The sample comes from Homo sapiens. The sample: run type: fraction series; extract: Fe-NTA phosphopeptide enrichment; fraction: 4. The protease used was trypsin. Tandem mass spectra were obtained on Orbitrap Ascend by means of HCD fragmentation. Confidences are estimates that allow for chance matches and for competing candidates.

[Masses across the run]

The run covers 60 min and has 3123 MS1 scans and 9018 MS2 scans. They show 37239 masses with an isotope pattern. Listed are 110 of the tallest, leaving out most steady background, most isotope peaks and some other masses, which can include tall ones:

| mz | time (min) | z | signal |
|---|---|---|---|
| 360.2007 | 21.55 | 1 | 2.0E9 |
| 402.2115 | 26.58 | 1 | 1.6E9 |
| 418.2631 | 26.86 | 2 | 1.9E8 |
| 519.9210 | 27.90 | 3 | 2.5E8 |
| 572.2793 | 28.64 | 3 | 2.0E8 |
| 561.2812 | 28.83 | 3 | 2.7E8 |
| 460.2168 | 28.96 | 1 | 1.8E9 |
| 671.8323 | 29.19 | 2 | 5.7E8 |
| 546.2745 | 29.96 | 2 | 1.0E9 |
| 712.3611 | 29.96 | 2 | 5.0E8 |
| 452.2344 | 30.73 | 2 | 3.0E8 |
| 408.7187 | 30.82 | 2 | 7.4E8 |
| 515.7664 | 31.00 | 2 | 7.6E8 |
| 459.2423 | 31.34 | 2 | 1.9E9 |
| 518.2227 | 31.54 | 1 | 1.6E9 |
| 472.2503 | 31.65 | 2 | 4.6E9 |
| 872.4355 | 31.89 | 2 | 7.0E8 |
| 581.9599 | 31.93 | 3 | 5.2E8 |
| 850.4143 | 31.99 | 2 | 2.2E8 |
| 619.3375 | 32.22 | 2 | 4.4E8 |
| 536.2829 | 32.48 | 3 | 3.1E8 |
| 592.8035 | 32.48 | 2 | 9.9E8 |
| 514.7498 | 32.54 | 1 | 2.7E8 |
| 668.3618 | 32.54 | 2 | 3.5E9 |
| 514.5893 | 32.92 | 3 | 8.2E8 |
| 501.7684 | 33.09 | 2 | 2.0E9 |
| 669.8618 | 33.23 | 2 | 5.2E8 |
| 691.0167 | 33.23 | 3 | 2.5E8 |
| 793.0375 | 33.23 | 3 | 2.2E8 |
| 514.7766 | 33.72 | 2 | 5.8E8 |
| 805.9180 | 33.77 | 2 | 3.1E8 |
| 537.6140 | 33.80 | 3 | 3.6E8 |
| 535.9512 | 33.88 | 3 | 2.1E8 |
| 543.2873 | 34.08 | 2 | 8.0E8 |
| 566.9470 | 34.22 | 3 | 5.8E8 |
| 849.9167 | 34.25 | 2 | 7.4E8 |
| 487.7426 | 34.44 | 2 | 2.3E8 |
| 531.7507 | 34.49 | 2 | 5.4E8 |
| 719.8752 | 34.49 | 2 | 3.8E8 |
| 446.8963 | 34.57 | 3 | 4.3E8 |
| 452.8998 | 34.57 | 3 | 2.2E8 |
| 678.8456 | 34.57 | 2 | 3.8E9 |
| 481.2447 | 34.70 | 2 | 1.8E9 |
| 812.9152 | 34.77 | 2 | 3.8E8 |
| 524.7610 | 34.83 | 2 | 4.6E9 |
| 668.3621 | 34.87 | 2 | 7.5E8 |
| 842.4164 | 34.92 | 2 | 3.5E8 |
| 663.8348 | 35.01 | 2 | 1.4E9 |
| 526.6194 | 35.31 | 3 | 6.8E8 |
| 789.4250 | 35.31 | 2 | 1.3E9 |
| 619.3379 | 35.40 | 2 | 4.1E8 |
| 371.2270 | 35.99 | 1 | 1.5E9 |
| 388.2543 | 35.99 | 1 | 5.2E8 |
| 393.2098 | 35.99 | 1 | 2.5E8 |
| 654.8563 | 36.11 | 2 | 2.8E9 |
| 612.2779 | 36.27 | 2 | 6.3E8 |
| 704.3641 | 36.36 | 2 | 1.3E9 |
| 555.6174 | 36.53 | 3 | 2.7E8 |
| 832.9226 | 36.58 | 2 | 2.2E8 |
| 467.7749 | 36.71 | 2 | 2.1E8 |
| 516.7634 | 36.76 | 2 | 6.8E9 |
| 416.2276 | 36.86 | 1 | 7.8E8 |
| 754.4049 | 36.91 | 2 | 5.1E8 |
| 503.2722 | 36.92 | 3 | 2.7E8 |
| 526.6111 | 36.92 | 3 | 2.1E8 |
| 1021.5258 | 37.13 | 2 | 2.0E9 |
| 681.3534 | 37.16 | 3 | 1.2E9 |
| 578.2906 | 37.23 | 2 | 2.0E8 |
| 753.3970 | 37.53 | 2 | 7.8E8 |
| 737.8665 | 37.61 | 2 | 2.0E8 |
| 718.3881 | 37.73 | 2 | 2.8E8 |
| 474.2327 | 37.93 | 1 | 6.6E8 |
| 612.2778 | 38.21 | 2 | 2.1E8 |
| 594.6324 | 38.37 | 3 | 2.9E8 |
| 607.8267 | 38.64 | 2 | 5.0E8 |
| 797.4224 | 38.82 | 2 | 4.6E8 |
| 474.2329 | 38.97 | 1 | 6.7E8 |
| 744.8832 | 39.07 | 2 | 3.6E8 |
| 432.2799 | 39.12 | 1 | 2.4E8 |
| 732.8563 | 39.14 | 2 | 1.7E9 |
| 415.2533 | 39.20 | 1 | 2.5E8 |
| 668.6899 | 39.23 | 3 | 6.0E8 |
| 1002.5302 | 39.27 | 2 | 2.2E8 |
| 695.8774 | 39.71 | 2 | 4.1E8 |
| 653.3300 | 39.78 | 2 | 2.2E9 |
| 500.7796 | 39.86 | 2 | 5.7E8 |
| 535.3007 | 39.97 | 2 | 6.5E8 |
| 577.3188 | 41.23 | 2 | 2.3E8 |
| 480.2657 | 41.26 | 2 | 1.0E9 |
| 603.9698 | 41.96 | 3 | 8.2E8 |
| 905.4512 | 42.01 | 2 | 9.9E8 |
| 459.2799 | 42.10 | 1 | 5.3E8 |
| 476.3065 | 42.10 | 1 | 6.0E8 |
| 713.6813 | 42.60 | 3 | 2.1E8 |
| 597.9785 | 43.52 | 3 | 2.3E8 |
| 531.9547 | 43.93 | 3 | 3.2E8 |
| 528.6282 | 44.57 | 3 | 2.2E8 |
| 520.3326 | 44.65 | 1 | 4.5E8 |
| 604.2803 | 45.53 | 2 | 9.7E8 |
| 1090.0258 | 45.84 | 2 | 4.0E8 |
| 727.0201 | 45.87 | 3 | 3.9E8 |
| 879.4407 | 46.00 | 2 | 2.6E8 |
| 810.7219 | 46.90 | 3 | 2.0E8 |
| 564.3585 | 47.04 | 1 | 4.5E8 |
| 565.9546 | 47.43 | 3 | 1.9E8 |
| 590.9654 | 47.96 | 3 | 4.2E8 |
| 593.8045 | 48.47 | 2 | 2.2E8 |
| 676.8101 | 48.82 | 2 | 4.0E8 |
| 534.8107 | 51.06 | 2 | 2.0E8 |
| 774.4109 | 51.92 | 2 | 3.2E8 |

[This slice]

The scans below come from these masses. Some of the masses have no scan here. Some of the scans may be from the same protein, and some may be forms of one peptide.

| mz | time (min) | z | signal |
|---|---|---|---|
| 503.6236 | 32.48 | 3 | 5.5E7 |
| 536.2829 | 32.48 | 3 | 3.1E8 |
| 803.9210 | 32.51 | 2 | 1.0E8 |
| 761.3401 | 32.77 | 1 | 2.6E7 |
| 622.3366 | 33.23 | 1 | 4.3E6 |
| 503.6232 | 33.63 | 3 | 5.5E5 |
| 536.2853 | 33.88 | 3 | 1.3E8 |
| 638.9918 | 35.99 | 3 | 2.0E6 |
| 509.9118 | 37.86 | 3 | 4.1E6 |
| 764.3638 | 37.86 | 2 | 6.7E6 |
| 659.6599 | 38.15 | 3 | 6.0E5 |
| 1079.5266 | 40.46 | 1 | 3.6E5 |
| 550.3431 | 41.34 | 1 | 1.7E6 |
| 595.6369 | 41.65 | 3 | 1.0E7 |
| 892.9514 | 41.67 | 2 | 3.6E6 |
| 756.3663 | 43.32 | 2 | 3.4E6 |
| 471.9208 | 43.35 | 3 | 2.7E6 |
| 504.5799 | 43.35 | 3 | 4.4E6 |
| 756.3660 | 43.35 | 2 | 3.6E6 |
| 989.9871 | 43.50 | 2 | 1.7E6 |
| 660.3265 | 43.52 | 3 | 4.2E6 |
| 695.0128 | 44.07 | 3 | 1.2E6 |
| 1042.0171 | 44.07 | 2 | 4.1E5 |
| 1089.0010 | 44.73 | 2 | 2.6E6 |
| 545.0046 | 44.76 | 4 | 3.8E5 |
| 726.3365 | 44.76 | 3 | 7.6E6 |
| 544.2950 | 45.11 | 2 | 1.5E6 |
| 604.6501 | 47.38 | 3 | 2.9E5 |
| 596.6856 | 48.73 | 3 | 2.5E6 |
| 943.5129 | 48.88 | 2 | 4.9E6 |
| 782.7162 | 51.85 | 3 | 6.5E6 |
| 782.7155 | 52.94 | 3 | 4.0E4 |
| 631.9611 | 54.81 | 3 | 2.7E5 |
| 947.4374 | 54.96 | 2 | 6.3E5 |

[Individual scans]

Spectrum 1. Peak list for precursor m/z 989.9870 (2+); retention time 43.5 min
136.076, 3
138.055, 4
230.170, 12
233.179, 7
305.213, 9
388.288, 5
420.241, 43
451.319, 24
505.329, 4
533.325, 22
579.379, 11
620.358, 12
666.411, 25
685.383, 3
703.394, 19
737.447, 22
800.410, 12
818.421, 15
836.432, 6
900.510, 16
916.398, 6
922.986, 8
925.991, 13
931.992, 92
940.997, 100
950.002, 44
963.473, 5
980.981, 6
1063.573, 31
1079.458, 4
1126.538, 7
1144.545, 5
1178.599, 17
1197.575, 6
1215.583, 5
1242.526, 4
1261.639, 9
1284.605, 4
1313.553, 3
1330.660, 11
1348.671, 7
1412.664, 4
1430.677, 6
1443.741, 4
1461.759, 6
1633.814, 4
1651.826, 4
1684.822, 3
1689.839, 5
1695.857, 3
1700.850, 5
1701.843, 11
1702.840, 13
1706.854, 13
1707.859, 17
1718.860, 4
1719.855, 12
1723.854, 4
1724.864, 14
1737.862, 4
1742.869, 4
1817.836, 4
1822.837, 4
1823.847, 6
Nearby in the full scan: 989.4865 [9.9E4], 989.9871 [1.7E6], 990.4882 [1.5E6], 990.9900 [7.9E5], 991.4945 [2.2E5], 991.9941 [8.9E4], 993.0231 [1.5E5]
Call: [+304.2071]-DIST[+79.9663]N[+0.9840]YYASQK[+304.2071] [0.90]
From: Endoplasmin (HSP90B1, P14625)
What each peak is: {"940.997": "precursor-H3PO4 2+", "420.241": "b1", "1063.573": "y6", "666.411": "y3", "451.319": "y1", "533.325": "b2", "737.447": "y4", "703.394": "b4-H3PO4", "1178.599": "y7", "900.510": "y5", "818.421": "b5-H3PO4", "620.358": "b3", "579.379": "y2", "1261.639": "y8-H3PO4", "305.213": "whole tag", "1348.671": "y9-H3PO4", "980.981": "precursor-H2O 2+", "916.398": "b5", "1461.759": "y10-H3PO4", "1430.677": "b10-H3PO4", "1144.545": "b7-H3PO4", "1215.583": "b8-H3PO4", "1242.526": "b7", "1079.458": "b6", "505.329": "a2", "136.076": "Imm-Y", "1313.553": "b8"}

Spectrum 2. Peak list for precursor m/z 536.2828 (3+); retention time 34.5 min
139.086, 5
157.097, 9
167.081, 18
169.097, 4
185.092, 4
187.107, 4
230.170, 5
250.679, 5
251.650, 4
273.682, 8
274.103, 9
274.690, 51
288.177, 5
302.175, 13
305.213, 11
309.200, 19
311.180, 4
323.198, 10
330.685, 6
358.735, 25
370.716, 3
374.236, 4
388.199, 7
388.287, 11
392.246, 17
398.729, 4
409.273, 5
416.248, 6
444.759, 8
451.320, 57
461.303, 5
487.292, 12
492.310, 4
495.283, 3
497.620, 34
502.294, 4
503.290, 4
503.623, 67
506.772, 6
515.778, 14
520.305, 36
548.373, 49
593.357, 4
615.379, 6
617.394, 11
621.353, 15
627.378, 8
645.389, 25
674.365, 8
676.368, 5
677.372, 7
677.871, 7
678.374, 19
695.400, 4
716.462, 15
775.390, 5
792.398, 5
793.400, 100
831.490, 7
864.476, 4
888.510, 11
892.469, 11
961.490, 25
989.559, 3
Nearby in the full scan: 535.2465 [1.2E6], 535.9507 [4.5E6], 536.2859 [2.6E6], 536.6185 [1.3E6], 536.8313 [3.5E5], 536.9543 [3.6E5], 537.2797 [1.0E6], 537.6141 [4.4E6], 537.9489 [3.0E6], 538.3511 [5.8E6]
Call: [+304.2071]-SQTGDVS[+79.9663]PK[+304.2071] [0.99]
From: Arf-GAP with SH3 domain, ANK repeat and PH domain-containing protein 1 (ASAP1, Q9ULH1)
What each peak is: {"793.400": "b5", "503.623": "precursor-H3PO4 3+", "451.320": "y1", "274.690": "y2 2+", "548.373": "y2", "520.305": "b2", "358.735": "y4-H3PO4 2+", "961.490": "b7-H3PO4", "678.374": "b4", "309.200": "y3-H3PO4 2+", "392.246": "b1", "621.353": "b3", "716.462": "y4-H3PO4", "617.394": "y3-H3PO4", "892.469": "b6", "305.213": "whole tag", "888.510": "y6-H3PO4", "274.103": "int(TGD)", "444.759": "y6-H3PO4 2+", "831.490": "y5-H3PO4", "416.248": "y5-H3PO4 2+", "775.390": "b5-H2O", "502.294": "b2-H2O", "492.310": "a2", "864.476": "a6", "593.357": "a3", "989.559": "y7-H3PO4", "495.283": "y7-H3PO4 2+"}

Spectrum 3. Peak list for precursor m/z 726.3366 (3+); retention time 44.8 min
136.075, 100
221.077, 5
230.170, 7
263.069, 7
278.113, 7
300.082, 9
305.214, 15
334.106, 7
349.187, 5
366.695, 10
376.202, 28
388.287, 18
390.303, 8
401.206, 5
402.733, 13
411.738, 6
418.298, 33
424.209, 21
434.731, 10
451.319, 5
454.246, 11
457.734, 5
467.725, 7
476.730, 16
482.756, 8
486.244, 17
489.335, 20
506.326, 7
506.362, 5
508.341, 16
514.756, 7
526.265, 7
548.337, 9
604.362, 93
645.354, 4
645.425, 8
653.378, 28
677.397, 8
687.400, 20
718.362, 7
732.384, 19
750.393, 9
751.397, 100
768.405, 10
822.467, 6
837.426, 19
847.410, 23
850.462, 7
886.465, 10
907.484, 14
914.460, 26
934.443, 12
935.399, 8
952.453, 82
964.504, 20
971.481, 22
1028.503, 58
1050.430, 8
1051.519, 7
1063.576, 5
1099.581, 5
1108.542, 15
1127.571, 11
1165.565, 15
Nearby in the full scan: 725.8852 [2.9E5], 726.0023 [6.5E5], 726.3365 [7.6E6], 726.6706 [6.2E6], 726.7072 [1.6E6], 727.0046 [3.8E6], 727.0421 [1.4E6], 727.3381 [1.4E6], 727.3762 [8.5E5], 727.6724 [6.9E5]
Call: [+304.2071]-LADM[+15.9949]YGGVDS[+79.9663]DK[+304.2071]DS [0.99]
From: Cadherin-6 (CDH6, P55285)
What each peak is: {"136.075": "Imm-Y", "751.397": "b4", "604.362": "b3", "952.453": "y6-H3PO4", "1028.503": "b7", "418.298": "b1", "653.378": "y3", "914.460": "b5", "971.481": "b6", "687.400": "b4-CH4SO", "489.335": "b2", "964.504": "b7-CH4SO", "837.426": "y5-H3PO4", "476.730": "y6-H3PO4 2+", "305.214": "whole tag", "1108.542": "y8-H3PO4", "1165.565": "y9-H3PO4", "907.484": "b6-CH4SO", "1127.571": "b8", "886.465": "a5", "768.405": "y4", "548.337": "int(DK[+304.2071])", "750.393": "y4-H2O", "935.399": "y5", "1050.430": "y6", "390.303": "a1", "850.462": "b5-CH4SO", "1051.519": "y7-H3PO4", "263.069": "int(DM[+15.9949])", "526.265": "y7-H3PO4 2+", "278.113": "int(YGG)", "334.106": "int(ADM[+15.9949])", "221.077": "y2", "1063.576": "b8-CH4SO", "1099.581": "a8"}

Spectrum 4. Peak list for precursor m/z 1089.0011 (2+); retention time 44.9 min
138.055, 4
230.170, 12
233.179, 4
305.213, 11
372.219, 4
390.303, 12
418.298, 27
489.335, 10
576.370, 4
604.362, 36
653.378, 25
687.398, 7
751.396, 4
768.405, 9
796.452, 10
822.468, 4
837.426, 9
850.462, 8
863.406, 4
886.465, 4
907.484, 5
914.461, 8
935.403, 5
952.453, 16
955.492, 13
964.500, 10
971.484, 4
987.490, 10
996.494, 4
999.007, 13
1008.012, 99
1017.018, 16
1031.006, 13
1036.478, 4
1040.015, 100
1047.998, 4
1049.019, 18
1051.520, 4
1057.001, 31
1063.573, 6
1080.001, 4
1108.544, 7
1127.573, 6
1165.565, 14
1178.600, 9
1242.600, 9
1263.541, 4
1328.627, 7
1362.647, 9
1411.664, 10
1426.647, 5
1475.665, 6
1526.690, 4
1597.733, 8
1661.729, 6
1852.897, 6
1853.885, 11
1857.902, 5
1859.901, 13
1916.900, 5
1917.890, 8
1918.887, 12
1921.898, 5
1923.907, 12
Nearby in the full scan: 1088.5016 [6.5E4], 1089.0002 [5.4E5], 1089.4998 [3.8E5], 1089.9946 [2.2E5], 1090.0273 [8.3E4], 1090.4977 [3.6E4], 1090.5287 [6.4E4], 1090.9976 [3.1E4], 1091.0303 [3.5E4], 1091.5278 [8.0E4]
The same neutral mass as scan 3, in a different charge state and at about the same time. Recurring here: scan 3's b3, b4, b5, b6, b8, y3, y4 and y5.
Call: [+304.2071]-LADM[+15.9949]YGGVDS[+79.9663]DK[+304.2071]DS [0.99]
From: Cadherin-6 (CDH6, P55285)
What each peak is: {"1040.015": "precursor-H3PO4 2+", "604.362": "b3", "1057.001": "precursor-CH4SO 2+", "418.298": "b1", "653.378": "y3", "952.453": "y6-H3PO4", "1165.565": "y9-H3PO4", "390.303": "a1", "305.213": "whole tag", "987.490": "b13-H3PO4 2+", "489.335": "b2", "964.500": "b7-CH4SO", "768.405": "y4", "837.426": "y5-H3PO4", "1178.600": "b9-CH4SO", "1242.600": "b9", "914.461": "b5", "850.462": "b5-CH4SO", "1328.627": "y10-H3PO4", "1108.544": "y8-H3PO4", "687.398": "b4-CH4SO", "1127.573": "b8", "1475.665": "y11-H3PO4", "1063.573": "b8-CH4SO", "1661.729": "y13-H3PO4", "935.403": "y5", "907.484": "b6-CH4SO", "1426.647": "b11-H3PO4", "751.396": "b4", "1080.001": "precursor-H2O 2+", "1036.478": "b13 2+", "971.484": "b6", "1263.541": "y9", "576.370": "a3", "886.465": "a5", "1051.520": "y7-H3PO4"}

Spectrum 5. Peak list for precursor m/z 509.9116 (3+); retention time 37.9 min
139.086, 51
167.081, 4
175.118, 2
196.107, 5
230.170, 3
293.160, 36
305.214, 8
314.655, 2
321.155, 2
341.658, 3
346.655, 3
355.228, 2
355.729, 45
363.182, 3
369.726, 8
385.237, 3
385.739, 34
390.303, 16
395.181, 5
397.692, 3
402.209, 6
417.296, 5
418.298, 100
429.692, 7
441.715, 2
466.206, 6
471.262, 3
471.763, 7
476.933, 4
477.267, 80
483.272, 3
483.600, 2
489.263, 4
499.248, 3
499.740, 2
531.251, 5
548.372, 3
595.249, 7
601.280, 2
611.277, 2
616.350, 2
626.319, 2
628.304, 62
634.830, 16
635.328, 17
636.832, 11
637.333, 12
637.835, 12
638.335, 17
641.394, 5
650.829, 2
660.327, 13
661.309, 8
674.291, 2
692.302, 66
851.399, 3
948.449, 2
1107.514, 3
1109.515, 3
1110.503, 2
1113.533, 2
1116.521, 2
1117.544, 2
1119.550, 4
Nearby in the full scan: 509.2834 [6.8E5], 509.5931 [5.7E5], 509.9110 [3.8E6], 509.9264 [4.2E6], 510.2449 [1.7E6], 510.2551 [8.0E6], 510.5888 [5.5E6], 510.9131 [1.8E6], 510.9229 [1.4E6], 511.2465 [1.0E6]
Call: [+304.2071]-IPGS[+79.9663]PPESM[+15.9949]GR [0.99]
From: Rab GDP dissociation inhibitor beta (GDI2, P50395)
What each peak is: {"418.298": "b1", "692.302": "y6", "628.304": "y6-CH4SO", "390.303": "a1", "305.214": "whole tag", "429.692": "y8-H3PO4 2+", "595.249": "y5", "466.206": "y4", "402.209": "y4-CH4SO", "641.394": "b4-H3PO4", "395.181": "y7 2+", "531.251": "y5-CH4SO", "363.182": "y7-CH4SO 2+", "346.655": "y6 2+", "175.118": "y1", "674.291": "y6-H2O", "314.655": "y6-CH4SO 2+"}

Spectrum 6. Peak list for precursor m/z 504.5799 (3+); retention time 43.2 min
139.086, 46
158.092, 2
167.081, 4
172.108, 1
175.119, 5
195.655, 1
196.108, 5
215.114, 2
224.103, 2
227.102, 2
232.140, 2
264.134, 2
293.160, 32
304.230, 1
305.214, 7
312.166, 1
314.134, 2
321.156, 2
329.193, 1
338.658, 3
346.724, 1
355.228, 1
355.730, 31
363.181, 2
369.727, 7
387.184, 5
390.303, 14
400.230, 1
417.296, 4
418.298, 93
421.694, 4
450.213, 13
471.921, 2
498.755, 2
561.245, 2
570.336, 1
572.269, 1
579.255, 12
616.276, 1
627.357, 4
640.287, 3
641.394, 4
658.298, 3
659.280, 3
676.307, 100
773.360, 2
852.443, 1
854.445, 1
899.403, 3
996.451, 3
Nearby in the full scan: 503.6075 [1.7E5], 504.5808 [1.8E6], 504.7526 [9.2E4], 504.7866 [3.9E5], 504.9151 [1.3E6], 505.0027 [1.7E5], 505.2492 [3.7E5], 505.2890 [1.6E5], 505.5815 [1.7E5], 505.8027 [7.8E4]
Compared with scan 5, the neutral mass is about 16.00 Da lighter. Recurring here: that scan's b1 and y1. Shifted by that mass, divided by the ion's charge: that scan's y4 to 450.213, y5 to 579.255, y6 to 676.307, y6 2+ to 338.658, y7 2+ to 387.184.
Call: [+304.2071]-IPGS[+79.9663]PPESMGR [0.99]
From: Rab GDP dissociation inhibitor beta (GDI2, P50395)
What each peak is: {"676.307": "y6", "418.298": "b1", "390.303": "a1", "450.213": "y4", "579.255": "y5", "305.214": "whole tag", "387.184": "y7 2+", "175.119": "y1", "421.694": "y8-H3PO4 2+", "641.394": "b4-H3PO4", "899.403": "y9-H3PO4", "338.658": "y6 2+", "996.451": "y10-H3PO4", "659.280": "y6-NH3", "658.298": "y6-H2O", "561.245": "y5-H2O", "773.360": "y7", "314.134": "int(PES)", "363.181": "y3", "158.092": "y1-NH3", "227.102": "int(PE)", "471.921": "precursor-H3PO4 3+", "215.114": "y2-NH3", "232.140": "y2"}

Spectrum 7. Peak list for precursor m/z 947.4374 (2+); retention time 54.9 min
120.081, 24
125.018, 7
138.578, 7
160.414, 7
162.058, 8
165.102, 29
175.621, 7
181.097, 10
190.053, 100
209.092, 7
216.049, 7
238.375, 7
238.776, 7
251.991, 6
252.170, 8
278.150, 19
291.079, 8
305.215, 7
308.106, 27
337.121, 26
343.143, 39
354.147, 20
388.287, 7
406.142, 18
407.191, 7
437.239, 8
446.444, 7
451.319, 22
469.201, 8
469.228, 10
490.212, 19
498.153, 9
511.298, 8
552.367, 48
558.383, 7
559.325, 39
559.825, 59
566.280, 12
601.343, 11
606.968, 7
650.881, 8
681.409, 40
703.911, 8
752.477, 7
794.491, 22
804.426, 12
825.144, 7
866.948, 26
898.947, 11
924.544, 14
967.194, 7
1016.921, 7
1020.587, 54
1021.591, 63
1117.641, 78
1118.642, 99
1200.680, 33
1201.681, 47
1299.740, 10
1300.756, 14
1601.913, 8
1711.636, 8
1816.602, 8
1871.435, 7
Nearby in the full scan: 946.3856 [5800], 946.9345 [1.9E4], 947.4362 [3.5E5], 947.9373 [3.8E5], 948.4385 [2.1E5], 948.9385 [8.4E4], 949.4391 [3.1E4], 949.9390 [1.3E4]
Call: [+42.0106]-M[+15.9949]FC[+57.0215]VT[+79.9663]PPELETK[+304.2071] [0.99]
From: Phosphoribosyl pyrophosphate synthase-associated protein 2 (PRPSAP2, O60256)
What each peak is: {"190.053": "b1", "1118.642": "y7 iso1", "1117.641": "y7", "1021.591": "y6 iso1", "1020.587": "y6", "552.367": "y2", "1201.681": "y8-H3PO4 iso1", "681.409": "y3", "559.325": "y7 2+", "1200.680": "y8-H3PO4", "337.121": "b2", "120.081": "Imm-F", "451.319": "y1", "794.491": "y4", "566.280": "int(PPELE)", "469.228": "int(PELE)", "1299.740": "y9-H3PO4", "162.058": "a1", "437.239": "int(PPEL)", "305.215": "whole tag"}

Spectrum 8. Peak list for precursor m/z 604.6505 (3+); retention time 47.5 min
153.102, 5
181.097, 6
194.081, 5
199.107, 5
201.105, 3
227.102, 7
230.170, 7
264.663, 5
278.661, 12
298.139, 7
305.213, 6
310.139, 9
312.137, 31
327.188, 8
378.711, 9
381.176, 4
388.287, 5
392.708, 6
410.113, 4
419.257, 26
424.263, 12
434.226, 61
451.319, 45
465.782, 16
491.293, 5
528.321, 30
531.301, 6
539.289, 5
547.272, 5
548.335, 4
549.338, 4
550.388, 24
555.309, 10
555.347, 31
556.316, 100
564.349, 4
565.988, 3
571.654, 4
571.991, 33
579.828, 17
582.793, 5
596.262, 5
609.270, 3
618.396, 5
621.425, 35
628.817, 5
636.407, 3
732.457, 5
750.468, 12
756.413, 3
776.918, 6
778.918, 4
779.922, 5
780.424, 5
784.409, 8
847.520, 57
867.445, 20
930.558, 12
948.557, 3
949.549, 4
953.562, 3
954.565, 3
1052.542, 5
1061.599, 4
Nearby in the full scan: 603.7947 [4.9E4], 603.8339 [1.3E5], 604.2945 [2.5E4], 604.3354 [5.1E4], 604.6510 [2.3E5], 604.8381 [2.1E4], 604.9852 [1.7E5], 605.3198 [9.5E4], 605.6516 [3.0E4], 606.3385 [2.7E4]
Call: [+304.2071]-NHPMT[+79.9663]PEAVK[+304.2071] [0.99]
From: Peroxisomal multifunctional enzyme type 2 (HSD17B4, P51659)
What each peak is: {"556.316": "b2", "434.226": "b5-H3PO4 2+", "847.520": "y5", "451.319": "y1", "621.425": "y3", "571.991": "precursor-H3PO4 3+", "528.321": "a2", "419.257": "b1", "550.388": "y2", "867.445": "b5-H3PO4", "579.828": "y8-H3PO4 2+", "465.782": "y6-H3PO4 2+", "930.558": "y6-H3PO4", "424.263": "y5 2+", "750.468": "y4", "278.661": "b2 2+", "784.409": "b4", "327.188": "b3 2+", "298.139": "int(PEA)", "227.102": "int(PE)", "305.213": "whole tag", "392.708": "b4 2+", "531.301": "y7-H3PO4 2+", "732.457": "y4-H2O", "628.817": "y8 2+", "596.262": "b7 2+", "199.107": "int(PE-CO)", "547.272": "b7-H3PO4 2+", "582.793": "b8-H3PO4 2+", "539.289": "b2-NH3", "410.113": "int(PMT[+79.9663])", "1061.599": "y7-H3PO4", "756.413": "a4"}

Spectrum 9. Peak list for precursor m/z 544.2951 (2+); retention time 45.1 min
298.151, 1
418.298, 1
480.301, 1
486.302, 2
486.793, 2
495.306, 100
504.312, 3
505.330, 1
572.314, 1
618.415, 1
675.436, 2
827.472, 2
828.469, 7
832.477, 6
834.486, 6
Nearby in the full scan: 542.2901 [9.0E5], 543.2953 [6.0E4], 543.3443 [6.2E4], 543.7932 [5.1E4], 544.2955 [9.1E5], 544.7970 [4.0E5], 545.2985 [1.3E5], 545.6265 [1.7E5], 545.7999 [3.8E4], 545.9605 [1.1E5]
Call: [+304.2071]-LSLGAS[+79.9663]R [0.85] / [+304.2071]-ISLGAS[+79.9663]R [0.10]
Mass alone cannot separate the I and L versions.
From: Mitogen-activated protein kinase kinase kinase 7 (MAP3K7, O43318) (or a close relative)
What each peak is, assuming the first: {"495.306": "precursor-H3PO4 2+", "675.436": "b4", "572.314": "y6-H3PO4", "505.330": "b2", "418.298": "b1", "618.415": "b3"}

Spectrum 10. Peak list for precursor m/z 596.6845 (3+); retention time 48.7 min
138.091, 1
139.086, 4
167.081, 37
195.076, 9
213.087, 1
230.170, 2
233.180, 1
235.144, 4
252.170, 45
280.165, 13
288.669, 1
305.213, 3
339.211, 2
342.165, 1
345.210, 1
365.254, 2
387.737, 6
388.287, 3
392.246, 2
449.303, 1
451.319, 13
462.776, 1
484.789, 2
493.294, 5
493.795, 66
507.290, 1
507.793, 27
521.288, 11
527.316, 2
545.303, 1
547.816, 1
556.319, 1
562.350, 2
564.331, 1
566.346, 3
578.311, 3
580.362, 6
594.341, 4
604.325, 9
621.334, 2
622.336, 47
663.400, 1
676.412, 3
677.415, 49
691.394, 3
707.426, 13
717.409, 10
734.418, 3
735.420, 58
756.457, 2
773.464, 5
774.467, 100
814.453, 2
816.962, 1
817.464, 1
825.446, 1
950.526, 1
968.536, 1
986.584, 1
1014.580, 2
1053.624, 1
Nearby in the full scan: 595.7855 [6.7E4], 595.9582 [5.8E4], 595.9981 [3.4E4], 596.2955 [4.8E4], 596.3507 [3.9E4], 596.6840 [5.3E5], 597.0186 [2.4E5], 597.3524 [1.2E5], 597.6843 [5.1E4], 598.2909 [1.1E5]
Call: [+304.2071]-SETILS[-18.0106]PPPEK[+304.2071] [0.85]
From: Core histone macro-H2A.2 (MACROH2A2, Q9P0M6)
What each peak is: {"774.467": "y4", "735.420": "b4", "677.415": "y3", "622.336": "b3", "167.081": "int(S[-18.0106]P)", "280.165": "int(LS[-18.0106]P)", "451.319": "y1", "707.426": "a4", "521.288": "b2", "717.409": "b4-H2O", "604.325": "b3-H2O", "387.737": "y4 2+", "580.362": "y2", "493.294": "a2", "594.341": "a3", "139.086": "int(S[-18.0106]P-CO)", "305.213": "whole tag", "392.246": "b1", "756.457": "y4-H2O", "527.316": "y7 2+", "562.350": "y2-H2O", "339.211": "y3 2+", "1014.580": "b7", "986.584": "a7", "1053.624": "y7"}

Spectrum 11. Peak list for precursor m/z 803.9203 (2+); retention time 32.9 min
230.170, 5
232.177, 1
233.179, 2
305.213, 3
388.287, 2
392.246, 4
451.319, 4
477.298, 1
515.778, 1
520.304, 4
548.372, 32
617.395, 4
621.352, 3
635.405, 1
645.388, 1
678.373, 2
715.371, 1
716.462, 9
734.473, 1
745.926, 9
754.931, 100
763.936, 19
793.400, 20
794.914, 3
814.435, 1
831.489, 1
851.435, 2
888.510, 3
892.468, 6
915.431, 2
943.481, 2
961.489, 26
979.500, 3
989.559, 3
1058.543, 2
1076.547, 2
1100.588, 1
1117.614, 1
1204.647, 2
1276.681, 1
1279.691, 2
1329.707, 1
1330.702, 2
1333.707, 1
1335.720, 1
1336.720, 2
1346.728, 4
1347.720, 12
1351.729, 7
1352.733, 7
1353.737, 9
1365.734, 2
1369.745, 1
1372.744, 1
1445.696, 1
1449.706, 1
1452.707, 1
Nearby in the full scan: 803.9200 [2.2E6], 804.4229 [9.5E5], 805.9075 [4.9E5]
Same neutral mass as scan 2, at another charge, but 2 min earlier. Shared peaks include scan 2's b1, b2, b3, b4, b5, b6, y1 and y2.
Call: [+304.2071]-SQTGDVS[+79.9663]PK[+304.2071] [0.99]
From: Arf-GAP with SH3 domain, ANK repeat and PH domain-containing protein 1 (ASAP1, Q9ULH1)
What each peak is: {"754.931": "precursor-H3PO4 2+", "548.372": "y2", "961.489": "b7-H3PO4", "793.400": "b5", "716.462": "y4-H3PO4", "892.468": "b6", "392.246": "b1", "617.395": "y3-H3PO4", "451.319": "y1", "520.304": "b2", "888.510": "y6-H3PO4", "621.352": "b3", "305.213": "whole tag", "794.914": "precursor-H2O 2+", "989.559": "y7-H3PO4", "1058.543": "b8-H3PO4", "678.373": "b4", "814.435": "y4", "715.371": "y3", "831.489": "y5-H3PO4", "1117.614": "y8-H3PO4"}

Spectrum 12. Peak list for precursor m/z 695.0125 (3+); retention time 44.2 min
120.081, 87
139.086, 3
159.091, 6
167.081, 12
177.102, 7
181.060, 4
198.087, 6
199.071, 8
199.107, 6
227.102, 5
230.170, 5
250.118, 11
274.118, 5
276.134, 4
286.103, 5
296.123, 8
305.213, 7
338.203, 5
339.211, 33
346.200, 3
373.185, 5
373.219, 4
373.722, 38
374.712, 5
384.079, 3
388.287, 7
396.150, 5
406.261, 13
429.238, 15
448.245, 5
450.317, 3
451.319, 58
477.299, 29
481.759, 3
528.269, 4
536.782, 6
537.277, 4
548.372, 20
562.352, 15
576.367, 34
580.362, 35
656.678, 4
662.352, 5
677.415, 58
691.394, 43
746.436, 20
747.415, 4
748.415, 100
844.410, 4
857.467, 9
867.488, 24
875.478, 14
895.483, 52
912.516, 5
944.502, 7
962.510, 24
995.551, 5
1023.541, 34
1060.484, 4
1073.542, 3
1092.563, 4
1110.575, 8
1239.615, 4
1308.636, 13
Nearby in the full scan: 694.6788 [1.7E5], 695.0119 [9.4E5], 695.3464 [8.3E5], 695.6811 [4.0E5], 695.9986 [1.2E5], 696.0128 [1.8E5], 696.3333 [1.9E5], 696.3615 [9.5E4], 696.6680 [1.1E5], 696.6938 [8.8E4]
Call: [+304.2071]-TAVDGFQSES[+79.9663]PEK[+304.2071] [0.99]
From: Chromodomain Y-like protein (CDYL, Q9Y232)
What each peak is: {"748.415": "b5", "120.081": "Imm-F", "451.319": "y1", "677.415": "y3", "895.483": "b6", "691.394": "b4", "373.722": "y4-H3PO4 2+", "580.362": "y2", "1023.541": "b7", "576.367": "b3", "339.211": "y3 2+", "477.299": "b2", "962.510": "y6-H3PO4", "867.488": "a6", "746.436": "y4-H3PO4", "548.372": "a3", "562.352": "y2-H2O", "875.478": "y5-H3PO4", "1308.636": "b10-H3PO4", "406.261": "b1", "1110.575": "b8", "305.213": "whole tag", "199.107": "int(PE-CO)", "227.102": "int(PE)", "995.551": "a7", "662.352": "precursor-H3PO4 3+", "1239.615": "b9", "276.134": "int(FQ)", "1092.563": "b8-H2O", "844.410": "y4", "1060.484": "y6", "481.759": "y6-H3PO4 2+", "384.079": "int(SES[+79.9663])"}

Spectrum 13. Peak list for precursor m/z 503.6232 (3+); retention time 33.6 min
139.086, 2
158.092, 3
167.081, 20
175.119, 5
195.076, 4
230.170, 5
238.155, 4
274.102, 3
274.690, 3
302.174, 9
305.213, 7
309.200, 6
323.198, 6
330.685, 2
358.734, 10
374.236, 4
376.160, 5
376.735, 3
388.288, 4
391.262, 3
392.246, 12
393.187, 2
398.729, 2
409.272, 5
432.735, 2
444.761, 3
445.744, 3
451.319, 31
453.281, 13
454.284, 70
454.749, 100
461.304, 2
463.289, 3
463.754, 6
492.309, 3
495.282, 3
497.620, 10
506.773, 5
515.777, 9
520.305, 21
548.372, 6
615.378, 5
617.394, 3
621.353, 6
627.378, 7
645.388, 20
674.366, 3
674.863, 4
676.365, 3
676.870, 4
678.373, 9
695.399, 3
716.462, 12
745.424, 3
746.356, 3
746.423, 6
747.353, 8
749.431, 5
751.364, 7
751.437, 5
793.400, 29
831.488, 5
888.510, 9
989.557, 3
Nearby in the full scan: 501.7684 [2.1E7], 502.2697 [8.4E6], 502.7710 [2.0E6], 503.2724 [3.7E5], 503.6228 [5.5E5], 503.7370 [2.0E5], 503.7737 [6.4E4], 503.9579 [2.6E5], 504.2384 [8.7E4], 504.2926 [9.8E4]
Against scan 11, the neutral mass is about 97.98 Da lighter. Shared peaks include scan 11's b1, b2, b3, b4, b5, y1 and y2. Shifted by that mass: scan 11's y3 to 617.394, y4 to 716.462.
Call: [+304.2071]-SQTGDVS[-18.0106]PK[+304.2071] [0.90]
From: Arf-GAP with SH3 domain, ANK repeat and PH domain-containing protein 1 (ASAP1, Q9ULH1)
What each peak is: {"451.319": "y1", "793.400": "b5", "520.305": "b2", "392.246": "b1", "716.462": "y4", "497.620": "precursor-H2O 3+", "358.734": "y4 2+", "678.373": "b4", "888.510": "y6", "305.213": "whole tag", "621.353": "b3", "548.372": "y2", "309.200": "y3 2+", "831.488": "y5", "444.761": "y6 2+", "989.557": "y7", "617.394": "y3", "274.690": "y2 2+", "274.102": "int(TGD)", "492.309": "a2", "495.282": "y7 2+"}

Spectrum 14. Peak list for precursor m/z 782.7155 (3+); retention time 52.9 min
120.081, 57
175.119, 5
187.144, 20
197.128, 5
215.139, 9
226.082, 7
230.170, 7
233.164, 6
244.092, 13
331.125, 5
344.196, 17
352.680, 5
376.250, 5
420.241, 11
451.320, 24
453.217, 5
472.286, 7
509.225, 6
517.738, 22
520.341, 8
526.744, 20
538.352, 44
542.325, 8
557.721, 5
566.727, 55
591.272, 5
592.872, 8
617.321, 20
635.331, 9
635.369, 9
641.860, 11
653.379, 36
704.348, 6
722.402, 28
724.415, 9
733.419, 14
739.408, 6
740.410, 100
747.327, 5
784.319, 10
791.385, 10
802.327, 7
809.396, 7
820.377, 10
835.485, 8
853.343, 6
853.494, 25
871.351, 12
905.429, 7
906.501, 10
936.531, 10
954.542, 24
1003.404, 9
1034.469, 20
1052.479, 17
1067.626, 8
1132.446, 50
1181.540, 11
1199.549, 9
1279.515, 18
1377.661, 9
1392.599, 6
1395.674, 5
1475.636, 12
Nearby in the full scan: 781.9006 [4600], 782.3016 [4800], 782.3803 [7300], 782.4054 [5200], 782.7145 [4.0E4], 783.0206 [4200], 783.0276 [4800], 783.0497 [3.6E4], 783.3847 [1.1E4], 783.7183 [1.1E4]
Call: [+304.2071]-DS[+79.9663]QSSNEFLTISDSK[+304.2071] [0.80] / [+304.2071]-DSQS[+79.9663]SNEFLTISDSK[+304.2071] [0.20]
Too few site-determining ions to place the modification firmly.
From: BMP-2-inducible protein kinase (BMP2K, Q9NSY1)
What each peak is, assuming the first: {"740.410": "y4", "120.081": "Imm-F", "1132.446": "b7", "538.352": "y2", "653.379": "y3", "722.402": "y4-H2O", "853.494": "y5", "451.320": "y1", "954.542": "y6", "1034.469": "b7-H3PO4", "187.144": "int(LT-CO)", "617.321": "b3-H3PO4", "1279.515": "b8", "244.092": "int(NE)", "1475.636": "b10-H2O", "871.351": "b5-H2O", "420.241": "b1", "1181.540": "b8-H3PO4", "784.319": "b4-H2O", "791.385": "b5-H3PO4", "936.531": "y6-H2O", "215.139": "int(LT)", "1003.404": "b6", "635.369": "y3-H2O", "835.485": "y5-H2O", "520.341": "y2-H2O", "1067.626": "y7", "802.327": "b4", "905.429": "b6-H3PO4", "226.082": "int(NE-H2O)", "704.348": "b4-H3PO4", "1392.599": "b9", "197.128": "int(LT-H2O)", "331.125": "int(SNE)", "1395.674": "b10-H3PO4"}

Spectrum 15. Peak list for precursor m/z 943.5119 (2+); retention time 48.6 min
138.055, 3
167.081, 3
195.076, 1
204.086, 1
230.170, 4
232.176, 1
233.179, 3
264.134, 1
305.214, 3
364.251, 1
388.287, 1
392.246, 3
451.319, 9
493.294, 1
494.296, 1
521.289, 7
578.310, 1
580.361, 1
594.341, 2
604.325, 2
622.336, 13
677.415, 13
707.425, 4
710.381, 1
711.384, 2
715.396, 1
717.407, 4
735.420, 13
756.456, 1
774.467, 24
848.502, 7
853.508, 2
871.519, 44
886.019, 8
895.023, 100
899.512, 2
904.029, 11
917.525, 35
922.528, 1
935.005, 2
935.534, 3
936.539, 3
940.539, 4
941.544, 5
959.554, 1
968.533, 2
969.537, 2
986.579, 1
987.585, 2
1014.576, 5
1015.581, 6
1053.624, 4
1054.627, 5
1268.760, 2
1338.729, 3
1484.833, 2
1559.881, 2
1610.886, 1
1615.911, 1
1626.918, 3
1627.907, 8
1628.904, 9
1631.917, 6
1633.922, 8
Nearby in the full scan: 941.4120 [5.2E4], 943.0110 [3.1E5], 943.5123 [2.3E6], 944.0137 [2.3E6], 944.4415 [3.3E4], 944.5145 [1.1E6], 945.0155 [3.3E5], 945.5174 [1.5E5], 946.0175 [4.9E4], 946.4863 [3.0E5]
Compared with scan 10, this peptide measures about 97.98 Da heavier. Shared peaks include scan 10's b1, b2, b3, b4, y1, y2, y3 and y4.
Call: [+304.2071]-SETILS[+79.9663]PPPEK[+304.2071] [0.99]
From: Core histone macro-H2A.2 (MACROH2A2, Q9P0M6)
What each peak is: {"871.519": "y5", "917.525": "b6-H3PO4", "774.467": "y4", "677.415": "y3", "735.420": "b4", "622.336": "b3", "451.319": "y1", "848.502": "b5", "521.289": "b2", "1015.581": "b7-H3PO4 iso1", "1054.627": "y7-H3PO4 iso1", "1014.576": "b7-H3PO4", "1053.624": "y7-H3PO4", "717.407": "b4-H2O", "707.425": "a4", "940.539": "y6-H3PO4", "392.246": "b1", "305.214": "whole tag", "604.325": "b3-H2O", "935.005": "precursor-NH3 2+", "853.508": "y5-H2O", "594.341": "a3", "493.294": "a2", "756.456": "y4-H2O", "364.251": "a1", "580.361": "y2"}

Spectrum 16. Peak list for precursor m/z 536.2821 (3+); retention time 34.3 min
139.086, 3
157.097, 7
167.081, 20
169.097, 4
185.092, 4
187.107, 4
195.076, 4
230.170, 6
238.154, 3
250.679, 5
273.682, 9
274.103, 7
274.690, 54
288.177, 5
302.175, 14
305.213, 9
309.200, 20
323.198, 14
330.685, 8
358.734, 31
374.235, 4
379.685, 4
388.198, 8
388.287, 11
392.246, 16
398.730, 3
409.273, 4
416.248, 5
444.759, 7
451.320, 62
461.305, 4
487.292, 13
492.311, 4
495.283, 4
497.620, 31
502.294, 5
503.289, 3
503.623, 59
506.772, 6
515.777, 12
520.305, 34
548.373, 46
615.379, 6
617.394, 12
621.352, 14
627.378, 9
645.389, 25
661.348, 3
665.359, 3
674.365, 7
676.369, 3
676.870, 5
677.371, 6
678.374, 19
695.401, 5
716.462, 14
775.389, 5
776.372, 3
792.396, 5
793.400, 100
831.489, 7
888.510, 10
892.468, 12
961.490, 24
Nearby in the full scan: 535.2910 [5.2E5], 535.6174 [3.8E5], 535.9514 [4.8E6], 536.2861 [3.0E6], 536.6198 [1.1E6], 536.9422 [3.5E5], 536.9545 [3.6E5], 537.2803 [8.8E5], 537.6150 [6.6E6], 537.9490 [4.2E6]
Same neutral mass as scan 11, in a different charge state. The peaks in common include that scan's b1, b2, b3, b4, b5, b6, y1 and y2.
Call: [+304.2071]-SQTGDVS[+79.9663]PK[+304.2071] [0.99]
From: Arf-GAP with SH3 domain, ANK repeat and PH domain-containing protein 1 (ASAP1, Q9ULH1)
What each peak is: {"793.400": "b5", "451.320": "y1", "503.623": "precursor-H3PO4 3+", "274.690": "y2 2+", "548.373": "y2", "520.305": "b2", "358.734": "y4-H3PO4 2+", "961.490": "b7-H3PO4", "309.200": "y3-H3PO4 2+", "678.374": "b4", "392.246": "b1", "621.352": "b3", "716.462": "y4-H3PO4", "892.468": "b6", "617.394": "y3-H3PO4", "888.510": "y6-H3PO4", "305.213": "whole tag", "274.103": "int(TGD)", "831.489": "y5-H3PO4", "444.759": "y6-H3PO4 2+", "416.248": "y5-H3PO4 2+", "502.294": "b2-H2O", "775.389": "b5-H2O", "492.311": "a2", "495.283": "y7-H3PO4 2+", "776.372": "b5-NH3", "661.348": "b4-NH3"}

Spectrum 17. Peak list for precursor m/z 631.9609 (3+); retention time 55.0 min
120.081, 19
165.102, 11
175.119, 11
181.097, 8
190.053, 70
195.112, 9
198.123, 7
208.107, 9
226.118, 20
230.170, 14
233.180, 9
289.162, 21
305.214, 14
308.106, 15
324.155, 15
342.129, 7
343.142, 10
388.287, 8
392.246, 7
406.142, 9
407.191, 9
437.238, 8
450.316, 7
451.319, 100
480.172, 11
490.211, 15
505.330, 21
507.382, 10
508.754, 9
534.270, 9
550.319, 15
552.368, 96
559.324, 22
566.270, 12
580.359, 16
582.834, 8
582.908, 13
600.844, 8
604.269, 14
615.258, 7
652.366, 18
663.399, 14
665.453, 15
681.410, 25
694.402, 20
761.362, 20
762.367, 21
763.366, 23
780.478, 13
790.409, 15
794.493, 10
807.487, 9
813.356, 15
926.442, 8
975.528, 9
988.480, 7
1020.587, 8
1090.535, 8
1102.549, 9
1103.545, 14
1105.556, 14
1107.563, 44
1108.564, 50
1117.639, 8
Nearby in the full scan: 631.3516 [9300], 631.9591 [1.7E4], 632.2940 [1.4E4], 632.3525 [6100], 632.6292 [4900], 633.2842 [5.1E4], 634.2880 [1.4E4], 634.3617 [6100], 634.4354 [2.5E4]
The same neutral mass as scan 7, in a different charge state and at about the same time. Shared peaks include that scan's b1, y1, y2, y3, y4, y6, y7 and y7 2+.
Call: [+42.0106]-M[+15.9949]FC[+57.0215]VT[+79.9663]PPELETK[+304.2071] [0.99]
From: Phosphoribosyl pyrophosphate synthase-associated protein 2 (PRPSAP2, O60256)
What each peak is: {"451.319": "y1", "552.368": "y2", "190.053": "b1", "681.410": "y3", "559.324": "y7 2+", "120.081": "Imm-F", "550.319": "y7-H2O 2+", "324.155": "int(PPE)", "305.214": "whole tag", "663.399": "y3-H2O", "794.493": "y4", "1020.587": "y6", "437.238": "int(PPEL)", "600.844": "y8-H3PO4 2+", "1117.639": "y7"}

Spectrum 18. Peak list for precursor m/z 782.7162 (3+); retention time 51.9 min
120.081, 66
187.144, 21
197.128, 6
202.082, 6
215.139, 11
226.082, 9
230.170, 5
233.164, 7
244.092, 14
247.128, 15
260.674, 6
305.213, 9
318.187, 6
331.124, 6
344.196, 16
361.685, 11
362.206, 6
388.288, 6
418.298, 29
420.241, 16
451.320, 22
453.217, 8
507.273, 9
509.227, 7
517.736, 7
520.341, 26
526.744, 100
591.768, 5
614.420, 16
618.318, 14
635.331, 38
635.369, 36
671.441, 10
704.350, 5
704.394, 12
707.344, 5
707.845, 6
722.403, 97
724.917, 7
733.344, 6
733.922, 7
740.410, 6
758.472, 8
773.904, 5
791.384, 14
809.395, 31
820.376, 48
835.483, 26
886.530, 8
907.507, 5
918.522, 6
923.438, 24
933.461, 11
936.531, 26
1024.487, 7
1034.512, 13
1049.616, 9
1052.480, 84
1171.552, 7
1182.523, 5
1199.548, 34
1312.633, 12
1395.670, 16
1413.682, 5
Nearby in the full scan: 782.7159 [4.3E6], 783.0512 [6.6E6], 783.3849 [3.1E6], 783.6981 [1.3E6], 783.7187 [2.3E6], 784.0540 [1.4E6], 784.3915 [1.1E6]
Call: [+304.2071]-DSQSSNEFLTISDS[+79.9663]K[+304.2071] [0.99]
From: BMP-2-inducible protein kinase (BMP2K, Q9NSY1)
What each peak is: {"722.403": "y4-H3PO4", "1052.480": "b7", "120.081": "Imm-F", "820.376": "y4", "635.331": "b3", "635.369": "y3-H3PO4", "1199.548": "b8", "809.395": "b5", "520.341": "y2-H3PO4", "835.483": "y5-H3PO4", "936.531": "y6-H3PO4", "923.438": "b6", "451.320": "y1", "187.144": "int(LT-CO)", "344.196": "int(FLT-H2O)", "420.241": "b1", "1395.670": "b10-H2O", "791.384": "b5-H2O", "618.318": "y2", "244.092": "int(NE)", "1034.512": "y6", "1312.633": "b9", "933.461": "y5", "215.139": "int(LT)", "507.273": "b2", "226.082": "int(NE-H2O)", "305.213": "whole tag", "1049.616": "y7-H3PO4", "1171.552": "a8", "1024.487": "a7", "733.344": "y3", "197.128": "int(LT-H2O)", "202.082": "int(SN)", "260.674": "y2-H3PO4 2+", "331.124": "int(SNE)", "362.206": "int(FLT)", "318.187": "y3-H3PO4 2+", "704.350": "b4-H2O", "1182.523": "b8-NH3", "1413.682": "b10"}

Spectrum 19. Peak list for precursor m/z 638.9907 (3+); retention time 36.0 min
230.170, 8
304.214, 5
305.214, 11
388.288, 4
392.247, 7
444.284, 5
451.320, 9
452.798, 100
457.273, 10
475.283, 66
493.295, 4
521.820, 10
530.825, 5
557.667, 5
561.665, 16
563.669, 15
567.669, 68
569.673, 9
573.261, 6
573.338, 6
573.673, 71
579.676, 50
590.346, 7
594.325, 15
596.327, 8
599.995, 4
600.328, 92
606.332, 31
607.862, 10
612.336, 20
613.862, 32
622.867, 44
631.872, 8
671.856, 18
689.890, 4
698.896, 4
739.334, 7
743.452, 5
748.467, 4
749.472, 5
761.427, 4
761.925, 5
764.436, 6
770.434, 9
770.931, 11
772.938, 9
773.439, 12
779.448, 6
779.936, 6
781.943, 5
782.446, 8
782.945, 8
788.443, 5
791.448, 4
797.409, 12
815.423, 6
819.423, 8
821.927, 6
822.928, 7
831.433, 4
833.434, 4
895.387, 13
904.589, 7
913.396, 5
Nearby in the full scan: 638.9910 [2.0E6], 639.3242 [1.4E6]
Call: [+304.2071]-ST[+79.9663]PSSS[+79.9663]PSLRK[+304.2071] [0.70] / [+304.2071]-ST[+79.9663]PSS[+79.9663]SPSLRK[+304.2071] [0.20] / [+304.2071]-ST[+79.9663]PS[+79.9663]SSPSLRK[+304.2071] [0.10]
Too few site-determining ions to place the modification firmly.
From: Protein Aster-A (GRAMD1A, Q96CP6)
What each peak is, assuming the first: {"452.798": "y5 2+", "475.283": "b2-H3PO4", "622.867": "y9-H3PO4 2+", "606.332": "precursor-H3PO4 3+", "671.856": "y9 2+", "305.214": "whole tag", "451.320": "y1", "904.589": "y5", "739.334": "b4-H2O", "392.247": "b1", "573.261": "b2", "304.214": "y2 2+", "530.825": "y7-H3PO4 2+", "913.396": "b6-H3PO4", "444.284": "y5-NH3 2+"}

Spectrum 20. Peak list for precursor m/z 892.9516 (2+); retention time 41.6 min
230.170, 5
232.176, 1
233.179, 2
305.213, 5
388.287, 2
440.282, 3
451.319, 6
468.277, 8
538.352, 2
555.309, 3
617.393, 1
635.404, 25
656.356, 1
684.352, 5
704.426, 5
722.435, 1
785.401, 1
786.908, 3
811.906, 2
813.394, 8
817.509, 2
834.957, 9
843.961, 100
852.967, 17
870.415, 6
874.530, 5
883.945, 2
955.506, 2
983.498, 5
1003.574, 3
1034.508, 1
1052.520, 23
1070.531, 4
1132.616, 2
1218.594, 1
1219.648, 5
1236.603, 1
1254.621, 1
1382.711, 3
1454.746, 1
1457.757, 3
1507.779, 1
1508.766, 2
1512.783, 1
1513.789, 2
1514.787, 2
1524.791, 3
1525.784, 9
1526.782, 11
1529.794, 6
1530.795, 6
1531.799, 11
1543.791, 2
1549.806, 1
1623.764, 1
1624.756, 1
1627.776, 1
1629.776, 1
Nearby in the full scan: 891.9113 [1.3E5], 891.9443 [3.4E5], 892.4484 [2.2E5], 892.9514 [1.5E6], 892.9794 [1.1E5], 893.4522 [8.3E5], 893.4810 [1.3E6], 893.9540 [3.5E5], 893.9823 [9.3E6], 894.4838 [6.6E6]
Call: [+304.2071]-YSEEGLS[+79.9663]PSK[+304.2071] [0.99]
From: Bromodomain adjacent to zinc finger domain protein 2A (BAZ2A, Q9UIF9)
What each peak is: {"843.961": "precursor-H3PO4 2+", "635.404": "y3", "1052.520": "b7-H3PO4", "468.277": "b1", "813.394": "b4", "451.319": "y1", "870.415": "b5", "684.352": "b3", "1219.648": "y9-H3PO4", "983.498": "b6", "874.530": "y6-H3PO4", "305.213": "whole tag", "704.426": "y4-H3PO4", "440.282": "a1", "1003.574": "y7-H3PO4", "555.309": "b2", "883.945": "precursor-H2O 2+", "955.506": "a6", "538.352": "y2", "1132.616": "y8-H3PO4", "817.509": "y5-H3PO4", "656.356": "a3", "785.401": "a4", "1236.603": "b9-H3PO4", "617.393": "y3-H2O"}

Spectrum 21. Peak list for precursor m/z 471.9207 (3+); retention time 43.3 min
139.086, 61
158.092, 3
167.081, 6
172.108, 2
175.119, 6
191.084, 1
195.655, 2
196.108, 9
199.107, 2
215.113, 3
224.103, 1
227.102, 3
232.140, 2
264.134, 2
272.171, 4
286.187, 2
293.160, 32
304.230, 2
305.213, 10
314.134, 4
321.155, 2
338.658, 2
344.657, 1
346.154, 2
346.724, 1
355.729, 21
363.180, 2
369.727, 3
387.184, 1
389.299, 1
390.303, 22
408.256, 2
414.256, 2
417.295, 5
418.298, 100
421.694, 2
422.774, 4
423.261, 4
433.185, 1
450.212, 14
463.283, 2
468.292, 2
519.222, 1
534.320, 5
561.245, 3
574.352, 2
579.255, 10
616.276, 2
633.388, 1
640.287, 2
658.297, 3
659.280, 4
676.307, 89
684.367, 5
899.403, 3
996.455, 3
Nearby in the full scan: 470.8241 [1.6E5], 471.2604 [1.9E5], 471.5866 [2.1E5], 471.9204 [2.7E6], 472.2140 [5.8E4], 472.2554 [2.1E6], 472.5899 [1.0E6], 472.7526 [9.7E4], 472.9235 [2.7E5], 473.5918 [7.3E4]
Against scan 6, the neutral mass is about 97.98 Da lighter. The peaks in common include scan 6's y1, y2, y3, y4, y5, y6, y6 2+ and y7 2+.
Call: [+304.2071]-IPGS[-18.0106]PPESMGR [0.90]
From: Rab GDP dissociation inhibitor beta (GDI2, P50395)
What each peak is: {"418.298": "b1", "676.307": "y6", "139.086": "int(S[-18.0106]P-CO)", "390.303": "a1", "450.212": "y4", "579.255": "y5", "305.213": "whole tag", "175.119": "y1", "167.081": "int(S[-18.0106]P)", "314.134": "int(PES)", "659.280": "y6-NH3", "899.403": "y9", "158.092": "y1-NH3", "658.297": "y6-H2O", "996.455": "y10", "215.113": "y2-NH3", "561.245": "y5-H2O", "227.102": "int(PE)", "421.694": "y8 2+", "363.180": "y3", "264.134": "int(S[-18.0106]PP)", "321.155": "int(PGS[-18.0106]P)", "232.140": "y2", "338.658": "y6 2+", "199.107": "int(PE-CO)", "346.154": "y3-NH3", "433.185": "y4-NH3", "224.103": "int(PGS[-18.0106])", "387.184": "y7 2+"}

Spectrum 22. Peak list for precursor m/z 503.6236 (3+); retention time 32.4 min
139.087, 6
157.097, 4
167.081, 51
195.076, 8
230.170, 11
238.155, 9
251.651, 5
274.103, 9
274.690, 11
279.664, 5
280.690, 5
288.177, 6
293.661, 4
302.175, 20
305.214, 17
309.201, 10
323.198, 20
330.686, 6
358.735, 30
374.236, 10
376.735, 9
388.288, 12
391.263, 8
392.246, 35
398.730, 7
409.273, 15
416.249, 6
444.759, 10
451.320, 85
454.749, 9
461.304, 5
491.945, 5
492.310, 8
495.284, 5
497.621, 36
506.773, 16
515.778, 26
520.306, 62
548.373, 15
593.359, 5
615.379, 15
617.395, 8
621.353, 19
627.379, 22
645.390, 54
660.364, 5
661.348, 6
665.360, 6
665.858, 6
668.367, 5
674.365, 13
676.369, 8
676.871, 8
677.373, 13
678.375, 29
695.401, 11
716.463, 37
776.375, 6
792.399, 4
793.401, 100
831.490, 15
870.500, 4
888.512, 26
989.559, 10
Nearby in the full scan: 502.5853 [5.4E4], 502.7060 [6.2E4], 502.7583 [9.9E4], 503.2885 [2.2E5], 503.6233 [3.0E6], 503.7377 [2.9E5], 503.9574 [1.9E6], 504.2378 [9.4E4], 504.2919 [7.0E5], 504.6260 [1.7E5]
Same precursor as scan 13. Recurring here: scan 13's y3 2+, y4, y4 2+, y5, y6, y6 2+, y7 and y7 2+.
Call: [+304.2071]-SQTGDVS[-18.0106]PK[+304.2071] [0.90]
From: Arf-GAP with SH3 domain, ANK repeat and PH domain-containing protein 1 (ASAP1, Q9ULH1)
What each peak is: {"793.401": "b5", "451.320": "y1", "520.306": "b2", "167.081": "int(S[-18.0106]P)", "716.463": "y4", "497.621": "precursor-H2O 3+", "392.246": "b1", "358.735": "y4 2+", "678.375": "b4", "888.512": "y6", "621.353": "b3", "305.214": "whole tag", "831.490": "y5", "548.373": "y2", "274.690": "y2 2+", "444.759": "y6 2+", "309.201": "y3 2+", "989.559": "y7", "274.103": "int(TGD)", "492.310": "a2", "617.395": "y3", "139.087": "int(S[-18.0106]P-CO)", "661.348": "b4-NH3", "416.249": "y5 2+", "776.375": "b5-NH3", "495.284": "y7 2+", "593.359": "a3", "660.364": "b4-H2O", "870.500": "y6-H2O"}

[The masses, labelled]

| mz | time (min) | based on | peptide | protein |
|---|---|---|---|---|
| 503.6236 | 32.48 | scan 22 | [+304.2071]-SQTGDVS[-18.0106]PK[+304.2071] | ASAP1 |
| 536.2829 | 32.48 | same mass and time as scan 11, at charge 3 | [+304.2071]-SQTGDVS[+79.9663]PK[+304.2071] | ASAP1 |
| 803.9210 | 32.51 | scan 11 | [+304.2071]-SQTGDVS[+79.9663]PK[+304.2071] | ASAP1 |
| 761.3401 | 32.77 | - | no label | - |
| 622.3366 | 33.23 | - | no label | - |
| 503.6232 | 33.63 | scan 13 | [+304.2071]-SQTGDVS[-18.0106]PK[+304.2071] | ASAP1 |
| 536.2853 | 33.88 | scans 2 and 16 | [+304.2071]-SQTGDVS[+79.9663]PK[+304.2071] | ASAP1 |
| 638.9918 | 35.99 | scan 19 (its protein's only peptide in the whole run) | [+304.2071]-ST[+79.9663]PSSS[+79.9663]PSLRK[+304.2071] (site uncertain) | GRAMD1A (rests on one peptide) |
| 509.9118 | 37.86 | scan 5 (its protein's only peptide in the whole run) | [+304.2071]-IPGS[+79.9663]PPESM[+15.9949]GR | GDI2 (rests on one peptide) |
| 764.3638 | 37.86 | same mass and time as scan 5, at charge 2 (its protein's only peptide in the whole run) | [+304.2071]-IPGS[+79.9663]PPESM[+15.9949]GR | GDI2 (rests on one peptide) |
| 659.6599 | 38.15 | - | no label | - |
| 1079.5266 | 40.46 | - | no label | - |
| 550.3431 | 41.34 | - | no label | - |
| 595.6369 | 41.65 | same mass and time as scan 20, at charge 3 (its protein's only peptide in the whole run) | [+304.2071]-YSEEGLS[+79.9663]PSK[+304.2071] | BAZ2A (rests on one peptide) |
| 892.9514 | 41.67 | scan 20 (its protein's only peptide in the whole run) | [+304.2071]-YSEEGLS[+79.9663]PSK[+304.2071] | BAZ2A (rests on one peptide) |
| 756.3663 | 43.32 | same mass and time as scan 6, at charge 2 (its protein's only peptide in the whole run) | [+304.2071]-IPGS[+79.9663]PPESMGR | GDI2 (rests on one peptide) |
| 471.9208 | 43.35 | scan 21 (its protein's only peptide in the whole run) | [+304.2071]-IPGS[-18.0106]PPESMGR | GDI2 (rests on one peptide) |
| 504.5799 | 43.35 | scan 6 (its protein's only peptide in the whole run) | [+304.2071]-IPGS[+79.9663]PPESMGR | GDI2 (rests on one peptide) |
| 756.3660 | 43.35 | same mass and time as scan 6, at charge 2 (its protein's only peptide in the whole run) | [+304.2071]-IPGS[+79.9663]PPESMGR | GDI2 (rests on one peptide) |
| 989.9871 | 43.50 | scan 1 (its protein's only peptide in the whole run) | [+304.2071]-DIST[+79.9663]N[+0.9840]YYASQK[+304.2071] | HSP90B1 (rests on one peptide) |
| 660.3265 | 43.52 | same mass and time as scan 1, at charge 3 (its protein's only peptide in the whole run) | [+304.2071]-DIST[+79.9663]N[+0.9840]YYASQK[+304.2071] | HSP90B1 (rests on one peptide) |
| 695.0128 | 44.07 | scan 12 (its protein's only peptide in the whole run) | [+304.2071]-TAVDGFQSES[+79.9663]PEK[+304.2071] | CDYL (rests on one peptide) |
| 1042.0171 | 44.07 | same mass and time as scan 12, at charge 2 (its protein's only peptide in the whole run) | [+304.2071]-TAVDGFQSES[+79.9663]PEK[+304.2071] | CDYL (rests on one peptide) |
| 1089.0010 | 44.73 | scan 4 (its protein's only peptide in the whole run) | [+304.2071]-LADM[+15.9949]YGGVDS[+79.9663]DK[+304.2071]DS | CDH6 (rests on one peptide) |
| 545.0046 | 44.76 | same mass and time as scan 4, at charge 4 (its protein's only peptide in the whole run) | [+304.2071]-LADM[+15.9949]YGGVDS[+79.9663]DK[+304.2071]DS | CDH6 (rests on one peptide) |
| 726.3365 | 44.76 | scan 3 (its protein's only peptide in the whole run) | [+304.2071]-LADM[+15.9949]YGGVDS[+79.9663]DK[+304.2071]DS | CDH6 (rests on one peptide) |
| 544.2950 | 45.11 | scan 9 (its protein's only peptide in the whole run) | [+304.2071]-LSLGAS[+79.9663]R | MAP3K7 (or a close relative) (rests on one peptide) |
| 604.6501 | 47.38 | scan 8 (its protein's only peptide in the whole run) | [+304.2071]-NHPMT[+79.9663]PEAVK[+304.2071] | HSD17B4 (rests on one peptide) |
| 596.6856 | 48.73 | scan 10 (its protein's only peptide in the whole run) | [+304.2071]-SETILS[-18.0106]PPPEK[+304.2071] | MACROH2A2 (rests on one peptide) |
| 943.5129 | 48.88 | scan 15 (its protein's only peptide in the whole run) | [+304.2071]-SETILS[+79.9663]PPPEK[+304.2071] | MACROH2A2 (rests on one peptide) |
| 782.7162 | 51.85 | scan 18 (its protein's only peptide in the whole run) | [+304.2071]-DSQSSNEFLTISDS[+79.9663]K[+304.2071] | BMP2K (rests on one peptide) |
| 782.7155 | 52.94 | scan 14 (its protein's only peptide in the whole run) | [+304.2071]-DS[+79.9663]QSSNEFLTISDSK[+304.2071] (site uncertain) | BMP2K (rests on one peptide) |
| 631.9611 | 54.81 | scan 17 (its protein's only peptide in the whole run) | [+42.0106]-M[+15.9949]FC[+57.0215]VT[+79.9663]PPELETK[+304.2071] | PRPSAP2 (rests on one peptide) |
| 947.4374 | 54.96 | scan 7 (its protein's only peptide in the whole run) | [+42.0106]-M[+15.9949]FC[+57.0215]VT[+79.9663]PPELETK[+304.2071] | PRPSAP2 (rests on one peptide) |